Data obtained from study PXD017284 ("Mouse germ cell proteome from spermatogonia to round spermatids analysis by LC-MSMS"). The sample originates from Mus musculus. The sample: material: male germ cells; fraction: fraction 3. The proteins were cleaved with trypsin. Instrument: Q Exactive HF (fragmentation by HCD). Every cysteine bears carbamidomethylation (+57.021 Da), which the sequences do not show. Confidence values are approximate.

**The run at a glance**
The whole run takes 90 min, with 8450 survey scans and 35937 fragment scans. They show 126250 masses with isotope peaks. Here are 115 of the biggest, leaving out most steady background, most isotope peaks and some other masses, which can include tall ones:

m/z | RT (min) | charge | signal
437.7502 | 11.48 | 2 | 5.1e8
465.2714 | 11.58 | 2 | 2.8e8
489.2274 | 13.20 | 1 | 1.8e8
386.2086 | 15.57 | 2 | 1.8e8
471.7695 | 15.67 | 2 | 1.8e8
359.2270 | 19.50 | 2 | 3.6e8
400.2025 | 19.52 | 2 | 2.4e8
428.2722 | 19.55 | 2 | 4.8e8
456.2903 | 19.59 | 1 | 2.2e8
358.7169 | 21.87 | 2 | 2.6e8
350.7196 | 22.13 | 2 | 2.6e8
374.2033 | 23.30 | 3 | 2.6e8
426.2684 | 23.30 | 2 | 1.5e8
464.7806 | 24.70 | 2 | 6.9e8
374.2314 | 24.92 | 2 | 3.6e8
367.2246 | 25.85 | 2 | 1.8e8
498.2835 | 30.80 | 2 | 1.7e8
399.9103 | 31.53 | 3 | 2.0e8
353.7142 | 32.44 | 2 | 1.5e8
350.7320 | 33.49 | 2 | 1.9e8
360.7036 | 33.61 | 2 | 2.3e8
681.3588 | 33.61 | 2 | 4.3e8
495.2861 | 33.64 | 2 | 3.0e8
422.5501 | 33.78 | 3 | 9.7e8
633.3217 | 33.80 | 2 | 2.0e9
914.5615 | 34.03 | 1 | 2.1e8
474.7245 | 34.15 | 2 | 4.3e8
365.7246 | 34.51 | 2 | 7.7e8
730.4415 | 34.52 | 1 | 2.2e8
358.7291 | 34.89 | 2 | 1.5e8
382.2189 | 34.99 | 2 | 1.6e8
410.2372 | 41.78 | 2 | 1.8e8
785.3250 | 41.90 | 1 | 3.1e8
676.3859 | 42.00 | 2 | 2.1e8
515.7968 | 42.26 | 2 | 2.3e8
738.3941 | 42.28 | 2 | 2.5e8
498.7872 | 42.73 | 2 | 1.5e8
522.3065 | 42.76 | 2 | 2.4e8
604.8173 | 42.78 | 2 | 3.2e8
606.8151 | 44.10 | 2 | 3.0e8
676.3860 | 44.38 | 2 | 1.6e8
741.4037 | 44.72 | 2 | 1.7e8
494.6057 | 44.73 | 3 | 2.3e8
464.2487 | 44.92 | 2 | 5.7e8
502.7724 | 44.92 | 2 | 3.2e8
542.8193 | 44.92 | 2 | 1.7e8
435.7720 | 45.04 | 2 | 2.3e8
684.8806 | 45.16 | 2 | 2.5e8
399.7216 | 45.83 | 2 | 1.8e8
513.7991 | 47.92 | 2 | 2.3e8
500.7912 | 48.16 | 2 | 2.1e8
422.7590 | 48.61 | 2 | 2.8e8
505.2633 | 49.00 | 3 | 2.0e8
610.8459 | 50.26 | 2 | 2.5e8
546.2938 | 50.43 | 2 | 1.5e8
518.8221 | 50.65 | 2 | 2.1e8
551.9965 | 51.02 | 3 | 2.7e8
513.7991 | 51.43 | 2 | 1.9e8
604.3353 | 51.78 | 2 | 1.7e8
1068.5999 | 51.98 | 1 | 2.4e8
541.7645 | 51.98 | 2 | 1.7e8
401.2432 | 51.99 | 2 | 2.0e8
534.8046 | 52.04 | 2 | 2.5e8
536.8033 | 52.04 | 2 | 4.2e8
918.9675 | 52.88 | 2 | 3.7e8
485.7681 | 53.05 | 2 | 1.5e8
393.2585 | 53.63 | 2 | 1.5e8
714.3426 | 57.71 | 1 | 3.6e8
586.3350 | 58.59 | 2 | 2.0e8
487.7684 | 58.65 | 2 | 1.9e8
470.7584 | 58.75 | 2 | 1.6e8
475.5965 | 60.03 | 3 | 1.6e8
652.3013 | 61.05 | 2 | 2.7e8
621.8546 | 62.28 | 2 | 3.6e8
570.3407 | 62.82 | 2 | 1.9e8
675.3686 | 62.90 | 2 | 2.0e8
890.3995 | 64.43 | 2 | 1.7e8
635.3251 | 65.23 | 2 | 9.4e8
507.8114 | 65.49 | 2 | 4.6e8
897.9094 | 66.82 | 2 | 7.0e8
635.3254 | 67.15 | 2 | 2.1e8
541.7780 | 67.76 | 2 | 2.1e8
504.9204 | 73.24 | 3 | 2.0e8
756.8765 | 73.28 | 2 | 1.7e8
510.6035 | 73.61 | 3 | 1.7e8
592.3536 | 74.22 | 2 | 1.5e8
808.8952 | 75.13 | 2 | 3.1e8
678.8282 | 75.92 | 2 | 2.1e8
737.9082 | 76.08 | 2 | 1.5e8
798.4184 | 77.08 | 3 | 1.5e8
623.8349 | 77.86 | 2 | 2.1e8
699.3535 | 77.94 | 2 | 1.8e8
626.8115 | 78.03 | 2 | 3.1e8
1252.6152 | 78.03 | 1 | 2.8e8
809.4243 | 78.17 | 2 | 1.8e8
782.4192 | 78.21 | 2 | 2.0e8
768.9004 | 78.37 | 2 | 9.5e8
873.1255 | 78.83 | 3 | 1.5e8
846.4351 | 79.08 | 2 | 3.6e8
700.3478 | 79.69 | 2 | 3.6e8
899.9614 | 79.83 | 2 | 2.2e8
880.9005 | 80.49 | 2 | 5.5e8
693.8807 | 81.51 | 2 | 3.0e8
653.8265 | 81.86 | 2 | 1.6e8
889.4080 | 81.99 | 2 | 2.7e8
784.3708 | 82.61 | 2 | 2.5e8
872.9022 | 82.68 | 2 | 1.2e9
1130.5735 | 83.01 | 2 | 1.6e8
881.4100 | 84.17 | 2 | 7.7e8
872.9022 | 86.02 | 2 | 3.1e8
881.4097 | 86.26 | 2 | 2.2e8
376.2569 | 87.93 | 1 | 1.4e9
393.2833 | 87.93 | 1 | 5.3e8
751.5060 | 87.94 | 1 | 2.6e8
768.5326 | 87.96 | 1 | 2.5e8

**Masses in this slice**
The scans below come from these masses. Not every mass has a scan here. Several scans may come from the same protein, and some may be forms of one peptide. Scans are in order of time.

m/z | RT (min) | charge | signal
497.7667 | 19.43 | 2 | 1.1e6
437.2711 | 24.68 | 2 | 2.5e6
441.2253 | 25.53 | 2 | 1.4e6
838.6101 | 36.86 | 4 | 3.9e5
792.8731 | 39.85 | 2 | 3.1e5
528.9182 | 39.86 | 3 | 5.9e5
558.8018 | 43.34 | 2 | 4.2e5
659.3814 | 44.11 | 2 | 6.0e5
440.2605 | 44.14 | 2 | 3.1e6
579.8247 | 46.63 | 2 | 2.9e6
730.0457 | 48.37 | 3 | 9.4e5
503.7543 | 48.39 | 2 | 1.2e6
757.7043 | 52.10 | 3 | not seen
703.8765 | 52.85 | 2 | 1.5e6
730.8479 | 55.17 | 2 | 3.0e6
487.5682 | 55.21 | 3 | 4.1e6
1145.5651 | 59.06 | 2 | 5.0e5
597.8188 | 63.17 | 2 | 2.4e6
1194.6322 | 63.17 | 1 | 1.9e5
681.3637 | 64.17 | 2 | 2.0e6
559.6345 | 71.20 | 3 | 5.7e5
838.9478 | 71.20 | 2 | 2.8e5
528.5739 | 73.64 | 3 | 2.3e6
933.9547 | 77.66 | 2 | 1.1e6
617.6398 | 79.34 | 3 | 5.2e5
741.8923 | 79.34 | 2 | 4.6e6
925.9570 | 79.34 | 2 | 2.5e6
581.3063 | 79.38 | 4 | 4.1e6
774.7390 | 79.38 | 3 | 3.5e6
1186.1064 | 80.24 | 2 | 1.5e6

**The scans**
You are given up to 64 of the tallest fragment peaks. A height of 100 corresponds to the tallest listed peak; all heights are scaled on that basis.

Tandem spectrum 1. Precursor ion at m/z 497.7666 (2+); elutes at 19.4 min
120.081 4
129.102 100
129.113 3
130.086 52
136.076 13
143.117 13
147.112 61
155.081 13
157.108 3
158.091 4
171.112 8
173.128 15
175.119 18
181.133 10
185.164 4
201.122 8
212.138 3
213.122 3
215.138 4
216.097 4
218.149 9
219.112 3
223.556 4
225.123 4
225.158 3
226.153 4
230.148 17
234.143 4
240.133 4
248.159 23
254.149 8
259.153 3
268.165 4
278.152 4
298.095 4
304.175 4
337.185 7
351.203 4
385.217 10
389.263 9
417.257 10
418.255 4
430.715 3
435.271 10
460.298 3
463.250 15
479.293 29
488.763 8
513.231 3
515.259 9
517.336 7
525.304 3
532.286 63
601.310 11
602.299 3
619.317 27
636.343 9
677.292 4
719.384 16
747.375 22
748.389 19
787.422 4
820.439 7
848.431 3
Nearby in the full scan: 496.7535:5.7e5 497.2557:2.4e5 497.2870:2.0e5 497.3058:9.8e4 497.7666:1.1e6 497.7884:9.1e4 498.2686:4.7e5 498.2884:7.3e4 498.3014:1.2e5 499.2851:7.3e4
Candidates:
1. RFLN(+0.98)SQTK, probability 99%
From: Leucine-rich repeat-containing protein 47 (Lrrc47, Q505F5)
Fragment matches: 120.081 is immonium F | 129.102 is y1-H2O | 129.113 is a1 | 130.086 is y1-NH3 | 147.112 is y1 | 216.097 is int SQ | 230.148 is y2-H2O | 248.159 is y2 | 304.175 is b2 | 389.263 is a3 | 417.257 is b3 | 463.250 is y4 | 488.763 is parent-H2O++ | 515.259 is b4-NH3 | 532.286 is b4 | 601.310 is b5-H2O | 619.317 is b5 | 719.384 is a6 | 747.375 is b6

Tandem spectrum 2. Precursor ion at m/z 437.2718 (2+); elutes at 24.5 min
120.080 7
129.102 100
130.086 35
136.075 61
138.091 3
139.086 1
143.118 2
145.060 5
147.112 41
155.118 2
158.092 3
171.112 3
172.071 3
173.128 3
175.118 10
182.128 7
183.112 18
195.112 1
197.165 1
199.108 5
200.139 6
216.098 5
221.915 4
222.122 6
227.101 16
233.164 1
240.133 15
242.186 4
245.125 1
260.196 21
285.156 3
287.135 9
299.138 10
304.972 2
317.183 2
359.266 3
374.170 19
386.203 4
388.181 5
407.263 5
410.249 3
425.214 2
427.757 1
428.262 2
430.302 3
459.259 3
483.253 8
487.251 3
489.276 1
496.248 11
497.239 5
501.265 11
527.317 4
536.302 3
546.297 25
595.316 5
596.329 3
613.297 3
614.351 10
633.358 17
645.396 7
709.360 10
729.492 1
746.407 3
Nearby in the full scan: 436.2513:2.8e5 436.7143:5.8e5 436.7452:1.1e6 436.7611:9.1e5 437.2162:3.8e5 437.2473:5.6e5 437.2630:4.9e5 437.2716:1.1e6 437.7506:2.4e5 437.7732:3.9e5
Candidates:
1. SGDKLILK, probability 99%
From: Ataxin-10 (Atxn10, P28658)
Fragment matches: 129.102 is y1-H2O | 130.086 is y1-NH3 | 145.060 is b2 | 147.112 is y1 | 242.186 is y2-H2O | 260.196 is y2 | 388.181 is b4 | 483.253 is b5-H2O | 501.265 is b5 | 614.351 is b6

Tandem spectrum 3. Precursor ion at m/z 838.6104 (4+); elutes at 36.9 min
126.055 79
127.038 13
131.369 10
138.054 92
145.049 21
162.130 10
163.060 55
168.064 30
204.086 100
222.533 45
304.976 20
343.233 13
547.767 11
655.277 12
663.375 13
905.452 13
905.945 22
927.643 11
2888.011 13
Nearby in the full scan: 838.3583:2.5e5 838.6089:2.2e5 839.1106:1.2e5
Candidates: no peptide assigned

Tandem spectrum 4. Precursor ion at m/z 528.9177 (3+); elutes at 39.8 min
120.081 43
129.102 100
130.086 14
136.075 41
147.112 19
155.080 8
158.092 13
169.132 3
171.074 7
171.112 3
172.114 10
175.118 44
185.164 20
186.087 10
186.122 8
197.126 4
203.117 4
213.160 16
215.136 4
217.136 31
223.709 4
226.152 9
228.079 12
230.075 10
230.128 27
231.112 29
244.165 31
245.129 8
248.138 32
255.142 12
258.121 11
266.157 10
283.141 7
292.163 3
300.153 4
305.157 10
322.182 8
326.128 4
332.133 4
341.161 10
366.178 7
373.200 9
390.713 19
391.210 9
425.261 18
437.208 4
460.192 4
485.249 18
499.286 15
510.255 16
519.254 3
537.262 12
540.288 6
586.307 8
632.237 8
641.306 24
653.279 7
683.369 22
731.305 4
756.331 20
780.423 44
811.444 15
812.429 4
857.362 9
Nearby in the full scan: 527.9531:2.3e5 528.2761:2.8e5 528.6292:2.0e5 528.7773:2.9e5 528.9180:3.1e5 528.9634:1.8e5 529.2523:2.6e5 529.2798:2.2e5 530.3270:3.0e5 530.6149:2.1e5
Candidates:
1. YKPPGNATDMSTFR, probability 90%
From: Intraflagellar transport protein 81 homolog (Ift81, O35594)
Fragment matches: 120.081 is immonium F | 136.075 is immonium Y | 158.092 is y1-NH3 | 175.118 is y1 | 203.117 is y3-H2O++ | 292.163 is b2 | 305.157 is y2-NH3 | 322.182 is y2 | 366.178 is int PPGN | 641.306 is y5 | 756.331 is y6

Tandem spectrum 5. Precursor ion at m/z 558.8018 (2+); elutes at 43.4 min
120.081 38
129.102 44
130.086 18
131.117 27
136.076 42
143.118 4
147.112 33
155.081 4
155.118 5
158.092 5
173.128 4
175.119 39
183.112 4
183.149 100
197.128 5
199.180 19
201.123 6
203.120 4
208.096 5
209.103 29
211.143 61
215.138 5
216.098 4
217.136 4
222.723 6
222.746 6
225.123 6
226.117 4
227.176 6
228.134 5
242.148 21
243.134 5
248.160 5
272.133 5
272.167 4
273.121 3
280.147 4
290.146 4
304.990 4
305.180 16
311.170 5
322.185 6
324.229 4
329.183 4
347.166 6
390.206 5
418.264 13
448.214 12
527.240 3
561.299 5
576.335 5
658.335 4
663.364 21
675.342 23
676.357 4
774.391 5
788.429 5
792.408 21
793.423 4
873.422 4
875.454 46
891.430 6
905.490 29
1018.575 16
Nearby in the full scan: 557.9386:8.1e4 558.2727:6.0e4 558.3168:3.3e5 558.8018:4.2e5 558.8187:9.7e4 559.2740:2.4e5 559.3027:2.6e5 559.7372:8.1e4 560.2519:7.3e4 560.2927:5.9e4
Candidates:
1. LQSLNLTGN(+0.98)R, probability 99%
From: Leucine-rich repeat-containing protein 47 (Lrrc47, Q505F5)
Fragment matches: 158.092 is y1-NH3 | 175.119 is y1 | 225.123 is b2-NH3 | 242.148 is b2 | 272.133 is y2-H2O | 273.121 is y2-NH3 | 290.146 is y2 | 311.170 is b3-H2O | 329.183 is b3 | 347.166 is y3 | 448.214 is y4 | 561.299 is y5 | 675.342 is y6 | 788.429 is y7 | 875.454 is y8

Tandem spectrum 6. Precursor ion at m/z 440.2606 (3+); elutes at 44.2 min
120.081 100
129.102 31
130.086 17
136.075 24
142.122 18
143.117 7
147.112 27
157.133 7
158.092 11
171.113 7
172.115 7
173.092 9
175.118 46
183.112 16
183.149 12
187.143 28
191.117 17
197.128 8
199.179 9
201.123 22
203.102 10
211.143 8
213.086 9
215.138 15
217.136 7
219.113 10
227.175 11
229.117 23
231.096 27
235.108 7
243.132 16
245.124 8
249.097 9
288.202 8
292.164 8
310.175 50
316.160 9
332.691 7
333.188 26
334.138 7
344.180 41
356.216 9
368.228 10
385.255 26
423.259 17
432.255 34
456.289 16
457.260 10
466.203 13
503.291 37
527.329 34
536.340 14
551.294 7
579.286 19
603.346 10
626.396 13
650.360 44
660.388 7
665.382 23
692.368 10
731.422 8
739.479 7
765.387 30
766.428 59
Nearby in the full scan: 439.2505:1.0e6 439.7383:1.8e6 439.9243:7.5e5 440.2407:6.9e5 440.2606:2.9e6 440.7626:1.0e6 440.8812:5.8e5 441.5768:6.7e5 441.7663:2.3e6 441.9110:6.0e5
Candidates:
1. AEQHLIVAAPLR picked at isotope +1, probability 99%
From: DNA repair-scaffolding protein (Spidr, Q8BGX7)
Fragment matches: 158.092 is y1-NH3 | 173.092 is a2 | 175.118 is y1 | 288.202 is y2 | 368.228 is y3-NH3 | 385.255 is y3 | 456.289 is y4 | 466.203 is b4 | 527.329 is y5 | 551.294 is a5 | 579.286 is b5 | 626.396 is y6 | 692.368 is b6 | 739.479 is y7

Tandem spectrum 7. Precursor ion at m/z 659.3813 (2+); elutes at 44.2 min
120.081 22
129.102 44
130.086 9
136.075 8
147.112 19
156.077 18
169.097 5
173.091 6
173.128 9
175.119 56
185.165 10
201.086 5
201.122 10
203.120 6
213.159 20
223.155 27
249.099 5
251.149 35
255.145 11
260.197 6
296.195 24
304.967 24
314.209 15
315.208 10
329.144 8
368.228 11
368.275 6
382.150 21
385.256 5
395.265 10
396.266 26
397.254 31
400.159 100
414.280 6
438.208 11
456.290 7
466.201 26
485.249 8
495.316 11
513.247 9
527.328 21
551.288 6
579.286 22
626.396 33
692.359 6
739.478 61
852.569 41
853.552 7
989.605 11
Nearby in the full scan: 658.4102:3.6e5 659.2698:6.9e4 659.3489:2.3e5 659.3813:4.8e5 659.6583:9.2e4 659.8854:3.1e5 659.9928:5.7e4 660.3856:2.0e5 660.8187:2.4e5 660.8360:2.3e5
Candidates:
1. AEQHLIVAAPLR, probability 99%
From: DNA repair-scaffolding protein (Spidr, Q8BGX7)
Fragment matches: 173.091 is a2 | 175.119 is y1 | 201.086 is b2 | 329.144 is b3 | 368.228 is y3-NH3 | 385.256 is y3 | 438.208 is a4 | 456.290 is y4 | 466.201 is b4 | 495.316 is y9++ | 527.328 is y5 | 551.288 is a5 | 579.286 is b5 | 626.396 is y6 | 692.359 is b6 | 739.478 is y7 | 852.569 is y8

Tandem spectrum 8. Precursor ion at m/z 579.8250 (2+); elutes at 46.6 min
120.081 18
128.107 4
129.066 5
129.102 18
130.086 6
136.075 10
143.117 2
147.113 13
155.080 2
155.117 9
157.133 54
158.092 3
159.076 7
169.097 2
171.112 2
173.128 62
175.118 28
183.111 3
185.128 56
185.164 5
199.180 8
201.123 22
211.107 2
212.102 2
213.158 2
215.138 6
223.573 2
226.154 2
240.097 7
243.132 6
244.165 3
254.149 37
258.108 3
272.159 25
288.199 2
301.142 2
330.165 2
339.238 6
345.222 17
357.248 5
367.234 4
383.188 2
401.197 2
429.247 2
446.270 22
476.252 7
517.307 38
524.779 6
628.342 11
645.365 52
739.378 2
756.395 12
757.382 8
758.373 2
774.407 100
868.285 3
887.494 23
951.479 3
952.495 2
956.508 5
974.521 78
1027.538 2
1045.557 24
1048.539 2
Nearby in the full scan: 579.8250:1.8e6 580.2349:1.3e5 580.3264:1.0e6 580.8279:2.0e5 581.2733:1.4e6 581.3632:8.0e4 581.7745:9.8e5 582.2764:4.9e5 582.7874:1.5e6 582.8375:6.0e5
Candidates:
1. LASIEQATGIR, probability 99%
From: Methionine synthase (Mtr, A6H5Y3)
Fragment matches: 143.117 is int GI-CO | 157.133 is a2 | 158.092 is y1-NH3 | 159.076 is int AS | 171.112 is int GI | 173.128 is int SI-CO | 175.118 is y1 | 183.111 is int SI-H2O | 185.128 is b2 | 201.123 is int SI | 215.138 is int IE-CO | 240.097 is int EQ-H2O | 243.132 is int IE | 244.165 is a3 | 254.149 is b3-H2O | 258.108 is int EQ | 272.159 is b3 | 288.199 is y2 | 330.165 is int SIE | 345.222 is y3 | 367.234 is b4-H2O | 429.247 is y4-NH3 | 446.270 is y4 | 517.307 is y5 | 628.342 is y6-NH3 | 645.365 is y6 | 756.395 is y7-H2O | 757.382 is y7-NH3 | 774.407 is y7 | 887.494 is y8 | 956.508 is y9-H2O | 974.521 is y9 | 1045.557 is y10

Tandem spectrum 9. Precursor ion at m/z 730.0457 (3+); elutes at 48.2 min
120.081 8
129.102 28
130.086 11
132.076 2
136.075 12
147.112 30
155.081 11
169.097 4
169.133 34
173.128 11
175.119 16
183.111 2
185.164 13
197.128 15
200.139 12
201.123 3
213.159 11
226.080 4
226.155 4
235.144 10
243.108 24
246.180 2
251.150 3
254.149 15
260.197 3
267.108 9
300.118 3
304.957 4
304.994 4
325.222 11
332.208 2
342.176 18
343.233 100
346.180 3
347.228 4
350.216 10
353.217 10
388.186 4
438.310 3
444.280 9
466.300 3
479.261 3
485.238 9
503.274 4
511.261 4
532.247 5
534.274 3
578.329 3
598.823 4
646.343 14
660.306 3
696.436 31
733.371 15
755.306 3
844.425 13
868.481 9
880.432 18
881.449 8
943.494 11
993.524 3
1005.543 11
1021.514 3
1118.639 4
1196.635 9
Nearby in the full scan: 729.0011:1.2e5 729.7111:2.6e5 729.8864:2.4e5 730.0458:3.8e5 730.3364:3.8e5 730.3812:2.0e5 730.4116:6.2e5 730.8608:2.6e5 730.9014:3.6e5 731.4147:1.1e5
Candidates:
1. VIHEVGKESTNIFSPSDSLK picked at isotope +1, probability 99%
From: Ataxin-10 (Atxn10, P28658)
Fragment matches: 120.081 is immonium F | 129.102 is y1-H2O | 130.086 is y1-NH3 | 147.112 is y1 | 185.164 is a2 | 213.159 is b2 | 260.197 is y2 | 300.118 is int PSD | 332.208 is b3-H2O | 347.228 is y3 | 350.216 is b3 | 479.261 is b4 | 578.329 is b5 | 646.343 is y6 | 733.371 is y7 | 880.432 is y8 | 993.524 is y9

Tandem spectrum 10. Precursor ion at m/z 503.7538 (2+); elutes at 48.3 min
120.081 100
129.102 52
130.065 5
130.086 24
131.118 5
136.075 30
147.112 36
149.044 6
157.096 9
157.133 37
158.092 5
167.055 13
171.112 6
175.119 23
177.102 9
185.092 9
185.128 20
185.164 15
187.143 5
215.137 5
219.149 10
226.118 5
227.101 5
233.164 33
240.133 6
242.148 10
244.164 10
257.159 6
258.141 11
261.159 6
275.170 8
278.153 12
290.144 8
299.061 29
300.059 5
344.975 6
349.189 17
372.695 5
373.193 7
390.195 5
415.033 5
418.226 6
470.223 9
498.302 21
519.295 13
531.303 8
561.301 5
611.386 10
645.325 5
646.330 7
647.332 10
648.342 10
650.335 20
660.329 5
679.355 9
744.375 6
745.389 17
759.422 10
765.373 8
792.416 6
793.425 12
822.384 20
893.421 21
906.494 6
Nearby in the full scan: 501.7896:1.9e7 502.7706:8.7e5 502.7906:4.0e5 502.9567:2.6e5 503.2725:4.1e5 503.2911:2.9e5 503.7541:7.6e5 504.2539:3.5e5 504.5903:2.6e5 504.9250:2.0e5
Candidates:
1. IAGN(+0.98)MGLAMK, probability 99%
From: Sterol carrier protein 2 (Scp2, P32020)
Fragment matches: 129.102 is y1-H2O | 130.086 is y1-NH3 | 147.112 is y1 | 157.133 is a2 | 185.128 is b2 | 242.148 is b3 | 278.153 is y2 | 349.189 is y3 | 519.295 is y5 | 650.335 is y6 | 822.384 is y8 | 893.421 is y9

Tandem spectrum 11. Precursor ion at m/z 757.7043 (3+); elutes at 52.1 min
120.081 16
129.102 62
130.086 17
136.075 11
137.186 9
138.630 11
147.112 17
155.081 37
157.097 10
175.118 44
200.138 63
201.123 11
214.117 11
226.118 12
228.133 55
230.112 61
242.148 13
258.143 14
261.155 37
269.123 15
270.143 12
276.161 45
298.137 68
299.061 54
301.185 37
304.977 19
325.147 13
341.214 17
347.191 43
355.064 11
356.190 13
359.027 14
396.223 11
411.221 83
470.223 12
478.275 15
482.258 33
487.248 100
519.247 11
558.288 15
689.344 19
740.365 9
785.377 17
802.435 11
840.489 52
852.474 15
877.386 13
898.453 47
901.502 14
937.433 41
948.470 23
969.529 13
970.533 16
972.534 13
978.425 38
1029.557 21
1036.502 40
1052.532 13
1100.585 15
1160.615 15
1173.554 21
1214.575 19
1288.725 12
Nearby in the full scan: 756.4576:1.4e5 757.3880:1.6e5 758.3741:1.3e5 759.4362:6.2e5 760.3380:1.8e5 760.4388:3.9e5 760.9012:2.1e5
Candidates:
1. KASPGTQDLPGIQTGMMAPENK, probability 90%
From: Centrosomal protein of 170 kDa (Cep170, Q6A065)
Fragment matches: 129.102 is y1-H2O | 130.086 is y1-NH3 | 147.112 is y1 | 200.138 is b2 | 261.155 is y2 | 270.143 is b3-NH3 | 298.137 is int APE | 396.223 is int PGIQ | 470.223 is y4-NH3 | 487.248 is y4 | 558.288 is y5 | 689.344 is b14-NH3++ | 785.377 is b8 | 877.386 is y8 | 898.453 is b9 | 978.425 is y9 | 1036.502 is y20++ | 1052.532 is b11

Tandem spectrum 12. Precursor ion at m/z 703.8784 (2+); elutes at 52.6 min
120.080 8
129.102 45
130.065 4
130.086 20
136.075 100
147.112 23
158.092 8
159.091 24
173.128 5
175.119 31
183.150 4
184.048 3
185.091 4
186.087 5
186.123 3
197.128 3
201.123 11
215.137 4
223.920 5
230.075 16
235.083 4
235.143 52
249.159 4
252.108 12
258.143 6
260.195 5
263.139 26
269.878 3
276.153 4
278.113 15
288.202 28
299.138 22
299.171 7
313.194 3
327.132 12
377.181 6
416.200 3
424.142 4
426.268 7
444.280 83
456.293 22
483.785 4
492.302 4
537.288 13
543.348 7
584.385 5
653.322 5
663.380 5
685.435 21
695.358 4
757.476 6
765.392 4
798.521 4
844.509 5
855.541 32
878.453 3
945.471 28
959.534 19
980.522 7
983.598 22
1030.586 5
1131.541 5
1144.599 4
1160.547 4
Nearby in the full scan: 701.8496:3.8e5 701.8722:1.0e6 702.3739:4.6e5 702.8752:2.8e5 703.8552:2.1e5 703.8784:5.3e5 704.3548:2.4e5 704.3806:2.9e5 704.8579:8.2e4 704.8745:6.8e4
Candidates:
1. VYNAN(+0.98)STIVPSLK, probability 99%
From: Aladin (Aaas, P58742)
Fragment matches: 129.102 is y1-H2O | 130.086 is y1-NH3 | 136.075 is immonium Y | 147.112 is y1 | 158.092 is int NA-CO | 173.128 is int SL-CO | 185.091 is int PS | 186.087 is int NA | 197.128 is int VP | 201.123 is int SL | 215.137 is int TI | 235.143 is a2 | 260.195 is y2 | 263.139 is b2 | 278.113 is int YN | 377.181 is b3 | 426.268 is y4-H2O | 444.280 is y4 | 543.348 is y5 | 695.358 is parent-NH3++ | 757.476 is y7 | 844.509 is y8 | 945.471 is b9-H2O | 959.534 is y9 | 1030.586 is y10 | 1144.599 is y11

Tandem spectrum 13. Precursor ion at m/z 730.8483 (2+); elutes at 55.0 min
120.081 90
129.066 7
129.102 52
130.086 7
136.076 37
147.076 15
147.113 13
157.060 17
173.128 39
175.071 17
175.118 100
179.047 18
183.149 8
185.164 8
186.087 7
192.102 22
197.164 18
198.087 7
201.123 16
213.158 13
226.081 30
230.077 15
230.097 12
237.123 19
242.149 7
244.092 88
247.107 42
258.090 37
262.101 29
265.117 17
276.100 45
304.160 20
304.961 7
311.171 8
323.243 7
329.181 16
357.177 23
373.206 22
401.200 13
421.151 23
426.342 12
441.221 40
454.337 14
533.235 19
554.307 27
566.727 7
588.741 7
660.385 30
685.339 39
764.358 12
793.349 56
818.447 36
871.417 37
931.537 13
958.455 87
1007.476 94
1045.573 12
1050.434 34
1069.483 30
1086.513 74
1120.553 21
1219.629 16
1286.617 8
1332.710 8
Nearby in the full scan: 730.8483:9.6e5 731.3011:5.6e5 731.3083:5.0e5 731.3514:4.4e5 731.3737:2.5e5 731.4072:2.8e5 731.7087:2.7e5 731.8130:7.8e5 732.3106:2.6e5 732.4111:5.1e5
Candidates:
1. SSSIQSWMLHER, probability 99%
From: Ott protein (Ott, Q62012)
Fragment matches: 147.076 is a2 | 157.060 is b2-H2O | 175.071 is b2 | 175.118 is y1 | 244.092 is b3-H2O | 262.101 is b3 | 304.160 is y2 | 311.171 is int SIQ-H2O | 329.181 is int SIQ | 357.177 is b4-H2O | 441.221 is y3 | 554.307 is y4 | 685.339 is y5 | 871.417 is y6 | 958.455 is y7 | 1069.483 is y8-NH3 | 1086.513 is y8 | 1286.617 is y10
Probable second peptide in the scan: KLVIPSELGYGER [z=2] - 454.337 is b4 | 1007.476 is y9 | 1120.553 is y10 | 1219.629 is y11 | 1332.710 is y12

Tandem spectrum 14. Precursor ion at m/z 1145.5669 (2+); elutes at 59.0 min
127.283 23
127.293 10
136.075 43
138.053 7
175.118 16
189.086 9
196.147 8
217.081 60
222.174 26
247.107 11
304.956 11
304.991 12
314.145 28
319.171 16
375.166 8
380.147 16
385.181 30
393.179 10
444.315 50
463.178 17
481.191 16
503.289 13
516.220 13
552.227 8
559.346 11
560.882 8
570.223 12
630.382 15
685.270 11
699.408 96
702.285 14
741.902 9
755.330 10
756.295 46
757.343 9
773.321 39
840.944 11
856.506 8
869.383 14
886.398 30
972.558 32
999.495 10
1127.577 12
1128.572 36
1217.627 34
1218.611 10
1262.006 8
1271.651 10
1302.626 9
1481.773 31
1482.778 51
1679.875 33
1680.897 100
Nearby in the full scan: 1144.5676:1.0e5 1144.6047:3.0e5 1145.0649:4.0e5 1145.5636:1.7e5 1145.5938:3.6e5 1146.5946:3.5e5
Candidates: no reliable match

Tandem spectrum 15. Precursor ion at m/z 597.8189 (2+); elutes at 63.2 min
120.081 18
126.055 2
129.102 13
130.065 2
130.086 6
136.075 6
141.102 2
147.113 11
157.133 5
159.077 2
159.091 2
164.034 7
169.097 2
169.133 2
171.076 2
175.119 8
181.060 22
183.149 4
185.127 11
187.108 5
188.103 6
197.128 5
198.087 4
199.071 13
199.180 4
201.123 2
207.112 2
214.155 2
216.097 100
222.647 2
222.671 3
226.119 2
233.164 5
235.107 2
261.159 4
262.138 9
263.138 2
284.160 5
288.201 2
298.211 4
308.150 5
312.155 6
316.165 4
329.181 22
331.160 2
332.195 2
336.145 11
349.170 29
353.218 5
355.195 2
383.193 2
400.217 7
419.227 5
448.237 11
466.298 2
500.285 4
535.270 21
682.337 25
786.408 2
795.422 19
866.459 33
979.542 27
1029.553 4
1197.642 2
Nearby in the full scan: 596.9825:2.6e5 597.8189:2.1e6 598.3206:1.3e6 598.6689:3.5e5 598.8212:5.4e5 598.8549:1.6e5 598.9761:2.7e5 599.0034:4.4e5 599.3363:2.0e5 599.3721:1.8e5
Candidates:
1. SQLALFSVSDK, probability 99%
From: Bifunctional purine biosynthesis protein ATIC (Atic, Q9CWJ9)
Fragment matches: 120.081 is immonium F | 129.102 is y1-H2O | 130.086 is y1-NH3 | 147.113 is y1 | 157.133 is int LA-CO | 169.097 is int SV-H2O | 185.127 is int LA | 187.108 is int SV | 188.103 is a2 | 198.087 is b2-H2O | 199.071 is b2-NH3 | 207.112 is int FS-CO | 216.097 is b2 | 233.164 is int LF-CO | 235.107 is int FS | 261.159 is int LF | 262.138 is y2 | 298.211 is int LAL | 312.155 is b3-NH3 | 329.181 is b3 | 331.160 is y3-H2O | 332.195 is int ALF | 349.170 is y3 | 383.193 is b4-NH3 | 400.217 is b4 | 419.227 is int ALFS | 448.237 is y4 | 535.270 is y5 | 682.337 is y6 | 795.422 is y7 | 866.459 is y8 | 979.542 is y9

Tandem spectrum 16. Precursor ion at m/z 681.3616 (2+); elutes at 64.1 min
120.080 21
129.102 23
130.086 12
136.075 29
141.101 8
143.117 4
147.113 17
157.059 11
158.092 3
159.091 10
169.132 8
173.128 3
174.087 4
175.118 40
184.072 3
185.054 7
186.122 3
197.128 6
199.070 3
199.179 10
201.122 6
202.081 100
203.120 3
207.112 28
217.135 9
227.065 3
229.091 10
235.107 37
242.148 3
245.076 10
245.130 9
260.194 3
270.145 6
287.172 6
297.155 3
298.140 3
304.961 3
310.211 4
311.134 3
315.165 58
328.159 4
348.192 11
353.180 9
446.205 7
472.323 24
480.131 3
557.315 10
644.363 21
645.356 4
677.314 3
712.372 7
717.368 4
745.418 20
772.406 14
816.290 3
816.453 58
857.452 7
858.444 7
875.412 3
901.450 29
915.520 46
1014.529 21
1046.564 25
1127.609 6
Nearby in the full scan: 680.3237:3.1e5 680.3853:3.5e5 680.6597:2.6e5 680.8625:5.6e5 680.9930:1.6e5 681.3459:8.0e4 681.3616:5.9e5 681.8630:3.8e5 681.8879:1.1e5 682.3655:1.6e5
Candidates:
1. AYIIEQSPVWR, probability 95%
From: Protein SPO16 homolog (Spo16, Q3KQP7)
Fragment matches: 136.075 is immonium Y | 158.092 is y1-NH3 | 159.091 is immonium W | 175.118 is y1 | 207.112 is a2 | 235.107 is b2 | 348.192 is b3 | 557.315 is y4 | 644.363 is y5 | 772.406 is y6 | 901.450 is y7 | 1014.529 is y8 | 1127.609 is y9
Probable second peptide in the scan: SNLMVATGDLAIR [z=2] - 202.081 is b2 | 315.165 is b3 | 446.205 is b4 | 472.323 is y4 | 745.418 is y7 | 816.453 is y8 | 915.520 is y9 | 1046.564 is y10

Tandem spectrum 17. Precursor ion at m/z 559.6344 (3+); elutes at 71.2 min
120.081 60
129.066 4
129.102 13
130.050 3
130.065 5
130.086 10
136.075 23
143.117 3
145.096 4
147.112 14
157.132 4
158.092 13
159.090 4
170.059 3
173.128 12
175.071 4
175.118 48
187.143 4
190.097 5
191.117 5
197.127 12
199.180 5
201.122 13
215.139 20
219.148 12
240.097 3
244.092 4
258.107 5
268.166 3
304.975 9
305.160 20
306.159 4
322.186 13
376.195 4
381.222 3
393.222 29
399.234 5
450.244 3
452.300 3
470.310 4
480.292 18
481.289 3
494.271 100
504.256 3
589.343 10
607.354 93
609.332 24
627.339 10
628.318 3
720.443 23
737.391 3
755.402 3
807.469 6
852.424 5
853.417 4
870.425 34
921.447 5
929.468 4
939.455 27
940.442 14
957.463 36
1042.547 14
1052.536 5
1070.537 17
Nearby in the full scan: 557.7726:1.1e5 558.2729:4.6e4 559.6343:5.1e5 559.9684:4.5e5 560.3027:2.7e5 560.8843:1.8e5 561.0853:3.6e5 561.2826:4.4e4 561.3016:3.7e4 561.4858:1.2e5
Candidates:
1. ELRVEQDSLLTAFR, probability 99%
From: Ataxin-10 (Atxn10, P28658)
Fragment matches: 120.081 is immonium F | 158.092 is y1-NH3 | 173.128 is int SL-CO | 175.118 is y1 | 191.117 is b3-H2O++ | 201.122 is int SL | 215.139 is a2 | 240.097 is int EQ-H2O | 244.092 is int QD | 258.107 is int EQ | 305.160 is y2-NH3 | 322.186 is y2 | 376.195 is y3-NH3 | 381.222 is b3-H2O | 393.222 is y3 | 399.234 is b3 | 480.292 is b4-H2O | 494.271 is y4 | 589.343 is y5-H2O | 607.354 is y5 | 609.332 is b5-H2O | 627.339 is b5 | 720.443 is y6 | 737.391 is b6-H2O | 755.402 is b6 | 807.469 is y7 | 852.424 is b7-H2O | 870.425 is b7 | 929.468 is a8 | 939.455 is b8-H2O | 940.442 is b8-NH3 | 957.463 is b8 | 1042.547 is a9 | 1052.536 is b9-H2O | 1070.537 is b9

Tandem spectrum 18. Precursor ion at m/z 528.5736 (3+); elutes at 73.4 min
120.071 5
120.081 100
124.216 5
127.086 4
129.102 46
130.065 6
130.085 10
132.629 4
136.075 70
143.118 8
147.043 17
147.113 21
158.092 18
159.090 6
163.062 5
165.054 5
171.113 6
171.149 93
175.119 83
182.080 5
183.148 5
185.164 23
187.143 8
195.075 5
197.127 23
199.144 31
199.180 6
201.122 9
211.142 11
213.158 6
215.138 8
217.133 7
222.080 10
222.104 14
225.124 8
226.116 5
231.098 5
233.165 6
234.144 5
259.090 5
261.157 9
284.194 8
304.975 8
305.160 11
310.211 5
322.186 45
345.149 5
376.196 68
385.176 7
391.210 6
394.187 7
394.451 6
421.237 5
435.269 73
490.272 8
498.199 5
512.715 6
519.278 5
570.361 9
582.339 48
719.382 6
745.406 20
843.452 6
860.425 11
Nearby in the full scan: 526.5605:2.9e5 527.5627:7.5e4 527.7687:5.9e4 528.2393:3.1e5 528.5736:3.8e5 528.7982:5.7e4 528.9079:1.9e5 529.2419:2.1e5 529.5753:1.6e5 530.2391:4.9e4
Candidates: no peptide assigned

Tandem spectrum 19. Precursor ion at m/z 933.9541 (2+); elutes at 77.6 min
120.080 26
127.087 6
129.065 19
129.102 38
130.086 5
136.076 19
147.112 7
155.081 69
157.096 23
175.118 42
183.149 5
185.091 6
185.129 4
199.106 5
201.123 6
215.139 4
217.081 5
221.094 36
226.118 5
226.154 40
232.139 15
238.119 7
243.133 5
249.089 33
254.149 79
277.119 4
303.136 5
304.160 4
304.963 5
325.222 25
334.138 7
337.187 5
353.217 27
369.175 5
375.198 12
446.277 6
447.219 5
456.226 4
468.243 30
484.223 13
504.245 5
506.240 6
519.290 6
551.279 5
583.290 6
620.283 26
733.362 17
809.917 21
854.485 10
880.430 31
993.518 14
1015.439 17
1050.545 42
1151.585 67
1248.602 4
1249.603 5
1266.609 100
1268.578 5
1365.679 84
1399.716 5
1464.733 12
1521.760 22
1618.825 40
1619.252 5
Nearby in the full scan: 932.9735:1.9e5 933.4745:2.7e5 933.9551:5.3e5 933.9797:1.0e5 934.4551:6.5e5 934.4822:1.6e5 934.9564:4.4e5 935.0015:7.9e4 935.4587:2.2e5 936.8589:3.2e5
Candidates:
1. M(+15.99)TPGVVDTGLFINMAER, probability 99%
From: Ribose-5-phosphate isomerase (Rpia, P47968)
Fragment matches: 120.080 is immonium F | 127.087 is int PG-CO | 129.102 is int GV-CO | 155.081 is int PG | 157.096 is int GV | 175.118 is y1 | 185.091 is b2-CH4SO | 199.106 is int TP | 217.081 is int DT | 221.094 is a2 | 249.089 is b2 | 254.149 is int PGV | 304.160 is y2 | 353.217 is int PGVV | 375.198 is y3 | 468.243 is int PGVVD | 484.223 is b5-H2O | 506.240 is y4 | 583.290 is b6-H2O | 620.283 is y5 | 733.362 is y6 | 809.917 is y15++ | 880.430 is y7 | 993.518 is y8 | 1050.545 is y9 | 1151.585 is y10 | 1248.602 is y11-H2O | 1249.603 is y11-NH3 | 1266.609 is y11 | 1365.679 is y12 | 1464.733 is y13 | 1521.760 is y14 | 1618.825 is y15

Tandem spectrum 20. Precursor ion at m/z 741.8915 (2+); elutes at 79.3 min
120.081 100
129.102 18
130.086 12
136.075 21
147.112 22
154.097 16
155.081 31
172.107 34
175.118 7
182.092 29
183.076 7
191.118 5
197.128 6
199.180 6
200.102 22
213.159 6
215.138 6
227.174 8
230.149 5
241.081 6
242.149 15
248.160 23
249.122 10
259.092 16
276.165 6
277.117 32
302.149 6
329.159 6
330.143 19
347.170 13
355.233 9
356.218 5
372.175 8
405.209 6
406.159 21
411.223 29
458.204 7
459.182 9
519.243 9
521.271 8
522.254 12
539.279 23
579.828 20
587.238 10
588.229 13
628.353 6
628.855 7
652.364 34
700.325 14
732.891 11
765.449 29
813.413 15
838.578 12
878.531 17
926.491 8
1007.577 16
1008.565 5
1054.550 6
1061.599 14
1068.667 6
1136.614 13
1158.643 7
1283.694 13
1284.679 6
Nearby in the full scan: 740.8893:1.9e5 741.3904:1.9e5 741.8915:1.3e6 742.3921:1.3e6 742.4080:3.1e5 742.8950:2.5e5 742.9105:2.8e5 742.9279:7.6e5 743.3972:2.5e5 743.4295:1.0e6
Candidates:
1. QAFEEIILQYTK, probability 99%
From: Autophagy-related protein 16-1 (Atg16l1, Q8C0J2)
Fragment matches: 120.081 is immonium F | 129.102 is y1-H2O | 130.086 is y1-NH3 | 136.075 is immonium Y | 147.112 is y1 | 172.107 is a2 | 182.092 is b2-H2O | 183.076 is b2-NH3 | 199.180 is int II-CO | 200.102 is b2 | 227.174 is int II | 230.149 is y2-H2O | 241.081 is int EE-H2O | 242.149 is int LQ | 248.160 is y2 | 249.122 is int FE-CO | 259.092 is int EE | 277.117 is int FE | 329.159 is b3-H2O | 330.143 is b3-NH3 | 347.170 is b3 | 355.233 is int ILQ | 356.218 is int EII | 372.175 is int EEI | 405.209 is int LQY | 406.159 is int FEE | 411.223 is y3 | 458.204 is b4-H2O | 459.182 is b4-NH3 | 519.243 is int FEEI | 521.271 is y4-H2O | 522.254 is y4-NH3 | 539.279 is y4 | 587.238 is b5-H2O | 588.229 is b5-NH3 | 652.364 is y5 | 700.325 is b6-H2O | 732.891 is parent-H2O++ | 765.449 is y6 | 813.413 is b7-H2O | 878.531 is y7 | 926.491 is b8-H2O | 1007.577 is y8 | 1054.550 is b9-H2O | 1136.614 is y9 | 1283.694 is y10

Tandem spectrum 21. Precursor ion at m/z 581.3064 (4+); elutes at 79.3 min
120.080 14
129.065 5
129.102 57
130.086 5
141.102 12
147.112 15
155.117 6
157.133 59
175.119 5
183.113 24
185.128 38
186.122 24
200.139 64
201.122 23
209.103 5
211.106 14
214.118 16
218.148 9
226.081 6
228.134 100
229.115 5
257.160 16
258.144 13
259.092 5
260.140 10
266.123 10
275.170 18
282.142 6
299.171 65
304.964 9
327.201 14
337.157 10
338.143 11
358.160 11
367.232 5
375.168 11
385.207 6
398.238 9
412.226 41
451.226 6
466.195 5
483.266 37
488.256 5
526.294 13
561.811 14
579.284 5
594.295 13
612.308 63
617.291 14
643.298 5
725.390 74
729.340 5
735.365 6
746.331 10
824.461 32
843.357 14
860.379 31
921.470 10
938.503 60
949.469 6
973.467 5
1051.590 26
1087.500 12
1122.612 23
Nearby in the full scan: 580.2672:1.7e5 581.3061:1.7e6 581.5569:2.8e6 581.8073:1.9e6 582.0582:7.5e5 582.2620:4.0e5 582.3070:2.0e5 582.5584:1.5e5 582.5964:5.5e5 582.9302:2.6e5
Candidates:
1. MKDLEENLNIAINVIEAHQK, probability 99%
From: Ataxin-10 (Atxn10, P28658)
Fragment matches: 129.102 is y1-H2O | 130.086 is y1-NH3 | 147.112 is y1 | 157.133 is int IA-CO | 185.128 is int IA | 186.122 is int NV-CO | 200.139 is int NL-CO | 201.122 is int DL-CO | 209.103 is int AH | 214.118 is int NV | 228.134 is int NL | 229.115 is int DL | 257.160 is y2-H2O | 258.144 is y2-NH3 | 259.092 is int EE | 260.140 is b2 | 266.123 is int HQ | 275.170 is y2 | 299.171 is int NIA | 327.201 is int INV | 338.143 is int EAH | 358.160 is int DLE | 375.168 is b3 | 398.238 is int AINV | 412.226 is y3 | 451.226 is int IEAH | 483.266 is y4 | 488.256 is b4 | 526.294 is y9++ | 561.811 is y10++ | 594.295 is y5-H2O | 612.308 is y5 | 617.291 is b5 | 725.390 is y6 | 746.331 is b6 | 824.461 is y7 | 843.357 is b7-NH3 | 860.379 is b7 | 921.470 is y8-NH3 | 938.503 is y8 | 973.467 is b8 | 1051.590 is y9 | 1087.500 is b9 | 1122.612 is y10

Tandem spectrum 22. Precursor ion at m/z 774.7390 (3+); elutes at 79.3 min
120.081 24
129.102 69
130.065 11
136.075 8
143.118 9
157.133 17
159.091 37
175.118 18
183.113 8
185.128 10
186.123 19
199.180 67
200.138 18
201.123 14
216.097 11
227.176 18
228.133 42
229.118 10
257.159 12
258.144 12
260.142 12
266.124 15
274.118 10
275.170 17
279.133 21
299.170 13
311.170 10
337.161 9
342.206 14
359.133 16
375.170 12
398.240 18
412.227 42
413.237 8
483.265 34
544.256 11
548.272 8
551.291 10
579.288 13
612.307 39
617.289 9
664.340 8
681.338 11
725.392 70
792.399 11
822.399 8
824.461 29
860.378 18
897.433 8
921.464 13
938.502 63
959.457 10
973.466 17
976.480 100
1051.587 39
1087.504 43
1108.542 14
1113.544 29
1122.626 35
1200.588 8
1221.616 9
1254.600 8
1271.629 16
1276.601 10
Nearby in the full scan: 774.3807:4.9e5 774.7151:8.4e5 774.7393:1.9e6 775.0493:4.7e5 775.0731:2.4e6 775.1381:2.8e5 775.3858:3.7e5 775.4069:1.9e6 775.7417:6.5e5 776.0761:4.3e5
Same neutral mass as scan 21, at another charge and at about the same time. Recurring here: that scan's y3, y4, y5, y6, y7, y8, y9 and y10.
Candidates:
1. MKDLEENLNIAINVIEAHQK, probability 99%
From: Ataxin-10 (Atxn10, P28658)
Fragment matches: 129.102 is y1-H2O | 157.133 is int IA-CO | 185.128 is int IA | 200.138 is int NL-CO | 201.123 is int DL-CO | 228.133 is int NL | 229.118 is int DL | 257.159 is y2-H2O | 258.144 is y2-NH3 | 260.142 is b2 | 266.124 is int HQ | 275.170 is y2 | 299.170 is int NIA | 337.161 is int AHQ | 375.170 is b3 | 398.240 is int AINV | 412.227 is y3 | 413.237 is int VIEA | 483.265 is y4 | 544.256 is b9++ | 612.307 is y5 | 617.289 is b5 | 725.392 is y6 | 824.461 is y7 | 860.378 is b7 | 938.502 is y8 | 973.466 is b8 | 1051.587 is y9 | 1087.504 is b9 | 1122.626 is y10 | 1200.588 is b10 | 1254.600 is b11-NH3 | 1271.629 is b11

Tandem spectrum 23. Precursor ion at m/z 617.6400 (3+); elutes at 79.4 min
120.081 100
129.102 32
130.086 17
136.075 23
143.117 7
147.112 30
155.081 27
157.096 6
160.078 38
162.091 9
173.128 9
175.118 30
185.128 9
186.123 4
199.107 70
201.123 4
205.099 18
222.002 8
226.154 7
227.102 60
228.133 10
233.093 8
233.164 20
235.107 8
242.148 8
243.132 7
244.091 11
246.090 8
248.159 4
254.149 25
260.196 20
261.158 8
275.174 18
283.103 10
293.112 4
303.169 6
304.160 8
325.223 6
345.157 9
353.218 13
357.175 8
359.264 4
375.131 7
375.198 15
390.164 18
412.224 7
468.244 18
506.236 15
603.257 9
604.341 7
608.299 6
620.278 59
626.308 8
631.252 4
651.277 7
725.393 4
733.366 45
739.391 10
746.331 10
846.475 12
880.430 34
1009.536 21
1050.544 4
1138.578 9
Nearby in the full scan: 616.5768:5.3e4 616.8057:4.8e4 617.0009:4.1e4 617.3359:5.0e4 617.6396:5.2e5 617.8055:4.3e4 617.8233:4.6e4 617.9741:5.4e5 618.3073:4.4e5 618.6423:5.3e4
Compared with scan 19, this peptide measures about 16.00 Da lighter. Recurring here: scan 19's y1, y2, y3, y4, y5, y6, y7 and y9. Moved by the same mass: that scan's b2 to 233.093.
Candidates:
1. MTPGVVDTGLFINMAER, probability 99%
From: Ribose-5-phosphate isomerase (Rpia, P47968)
Fragment matches: 120.081 is immonium F | 175.118 is y1 | 205.099 is a2 | 233.093 is b2 | 254.149 is int PGV | 304.160 is y2 | 353.218 is int PGVV | 375.198 is y3 | 468.244 is int PGVVD | 506.236 is y4 | 603.257 is y5-NH3 | 620.278 is y5 | 733.366 is y6 | 880.430 is y7 | 1050.544 is y9

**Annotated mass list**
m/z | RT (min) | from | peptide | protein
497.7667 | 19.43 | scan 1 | RFLN(+0.98)SQTK | Lrrc47
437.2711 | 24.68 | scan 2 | SGDKLILK | Atxn10
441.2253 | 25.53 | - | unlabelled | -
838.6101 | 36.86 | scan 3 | unlabelled | -
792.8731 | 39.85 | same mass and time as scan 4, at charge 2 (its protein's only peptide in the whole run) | YKPPGNATDMSTFR | Ift81 (rests on one peptide)
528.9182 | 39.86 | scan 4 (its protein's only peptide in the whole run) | YKPPGNATDMSTFR | Ift81 (rests on one peptide)
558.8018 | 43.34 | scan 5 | LQSLNLTGN(+0.98)R | Lrrc47
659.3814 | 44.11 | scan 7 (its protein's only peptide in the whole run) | AEQHLIVAAPLR | Spidr (rests on one peptide)
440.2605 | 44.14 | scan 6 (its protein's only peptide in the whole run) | AEQHLIVAAPLR picked at isotope +1 | Spidr (rests on one peptide)
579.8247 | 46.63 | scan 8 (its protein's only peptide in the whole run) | LASIEQATGIR | Mtr (rests on one peptide)
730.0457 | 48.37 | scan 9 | VIHEVGKESTNIFSPSDSLK picked at isotope +1 | Atxn10
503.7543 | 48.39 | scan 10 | IAGN(+0.98)MGLAMK | Scp2
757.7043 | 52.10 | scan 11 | KASPGTQDLPGIQTGMMAPENK | Cep170
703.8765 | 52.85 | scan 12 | VYNAN(+0.98)STIVPSLK | Aaas
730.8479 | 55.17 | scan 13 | SSSIQSWMLHER | Ott
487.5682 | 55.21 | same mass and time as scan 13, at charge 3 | SSSIQSWMLHER | Ott
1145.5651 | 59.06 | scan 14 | unlabelled | -
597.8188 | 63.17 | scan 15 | SQLALFSVSDK | Atic
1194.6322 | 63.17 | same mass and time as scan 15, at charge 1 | SQLALFSVSDK | Atic
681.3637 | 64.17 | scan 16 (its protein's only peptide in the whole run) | AYIIEQSPVWR | Spo16 (rests on one peptide)
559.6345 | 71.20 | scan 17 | ELRVEQDSLLTAFR | Atxn10
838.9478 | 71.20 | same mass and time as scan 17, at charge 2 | ELRVEQDSLLTAFR | Atxn10
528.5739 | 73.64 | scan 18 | unlabelled | -
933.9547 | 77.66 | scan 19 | M(+15.99)TPGVVDTGLFINMAER | Rpia
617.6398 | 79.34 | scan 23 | MTPGVVDTGLFINMAER | Rpia
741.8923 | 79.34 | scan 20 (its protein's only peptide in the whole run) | QAFEEIILQYTK | Atg16l1 (rests on one peptide)
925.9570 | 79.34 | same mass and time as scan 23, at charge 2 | MTPGVVDTGLFINMAER | Rpia
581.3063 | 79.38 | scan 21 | MKDLEENLNIAINVIEAHQK | Atxn10
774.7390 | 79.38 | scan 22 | MKDLEENLNIAINVIEAHQK | Atxn10
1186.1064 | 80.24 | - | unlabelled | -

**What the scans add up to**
- Scans 1 and 5: 2 peptides of Leucine-rich repeat-containing protein 47 (Lrrc47, Q505F5). These scans cover residues 157-166 and 353-360 of its 581 residues.
- Scans 2, 9, 17, 21 and 22: 4 peptides of Ataxin-10 (Atxn10, P28658). These scans cover residues 120-133, 190-209, 339-358 and 460-467 of its 475 residues.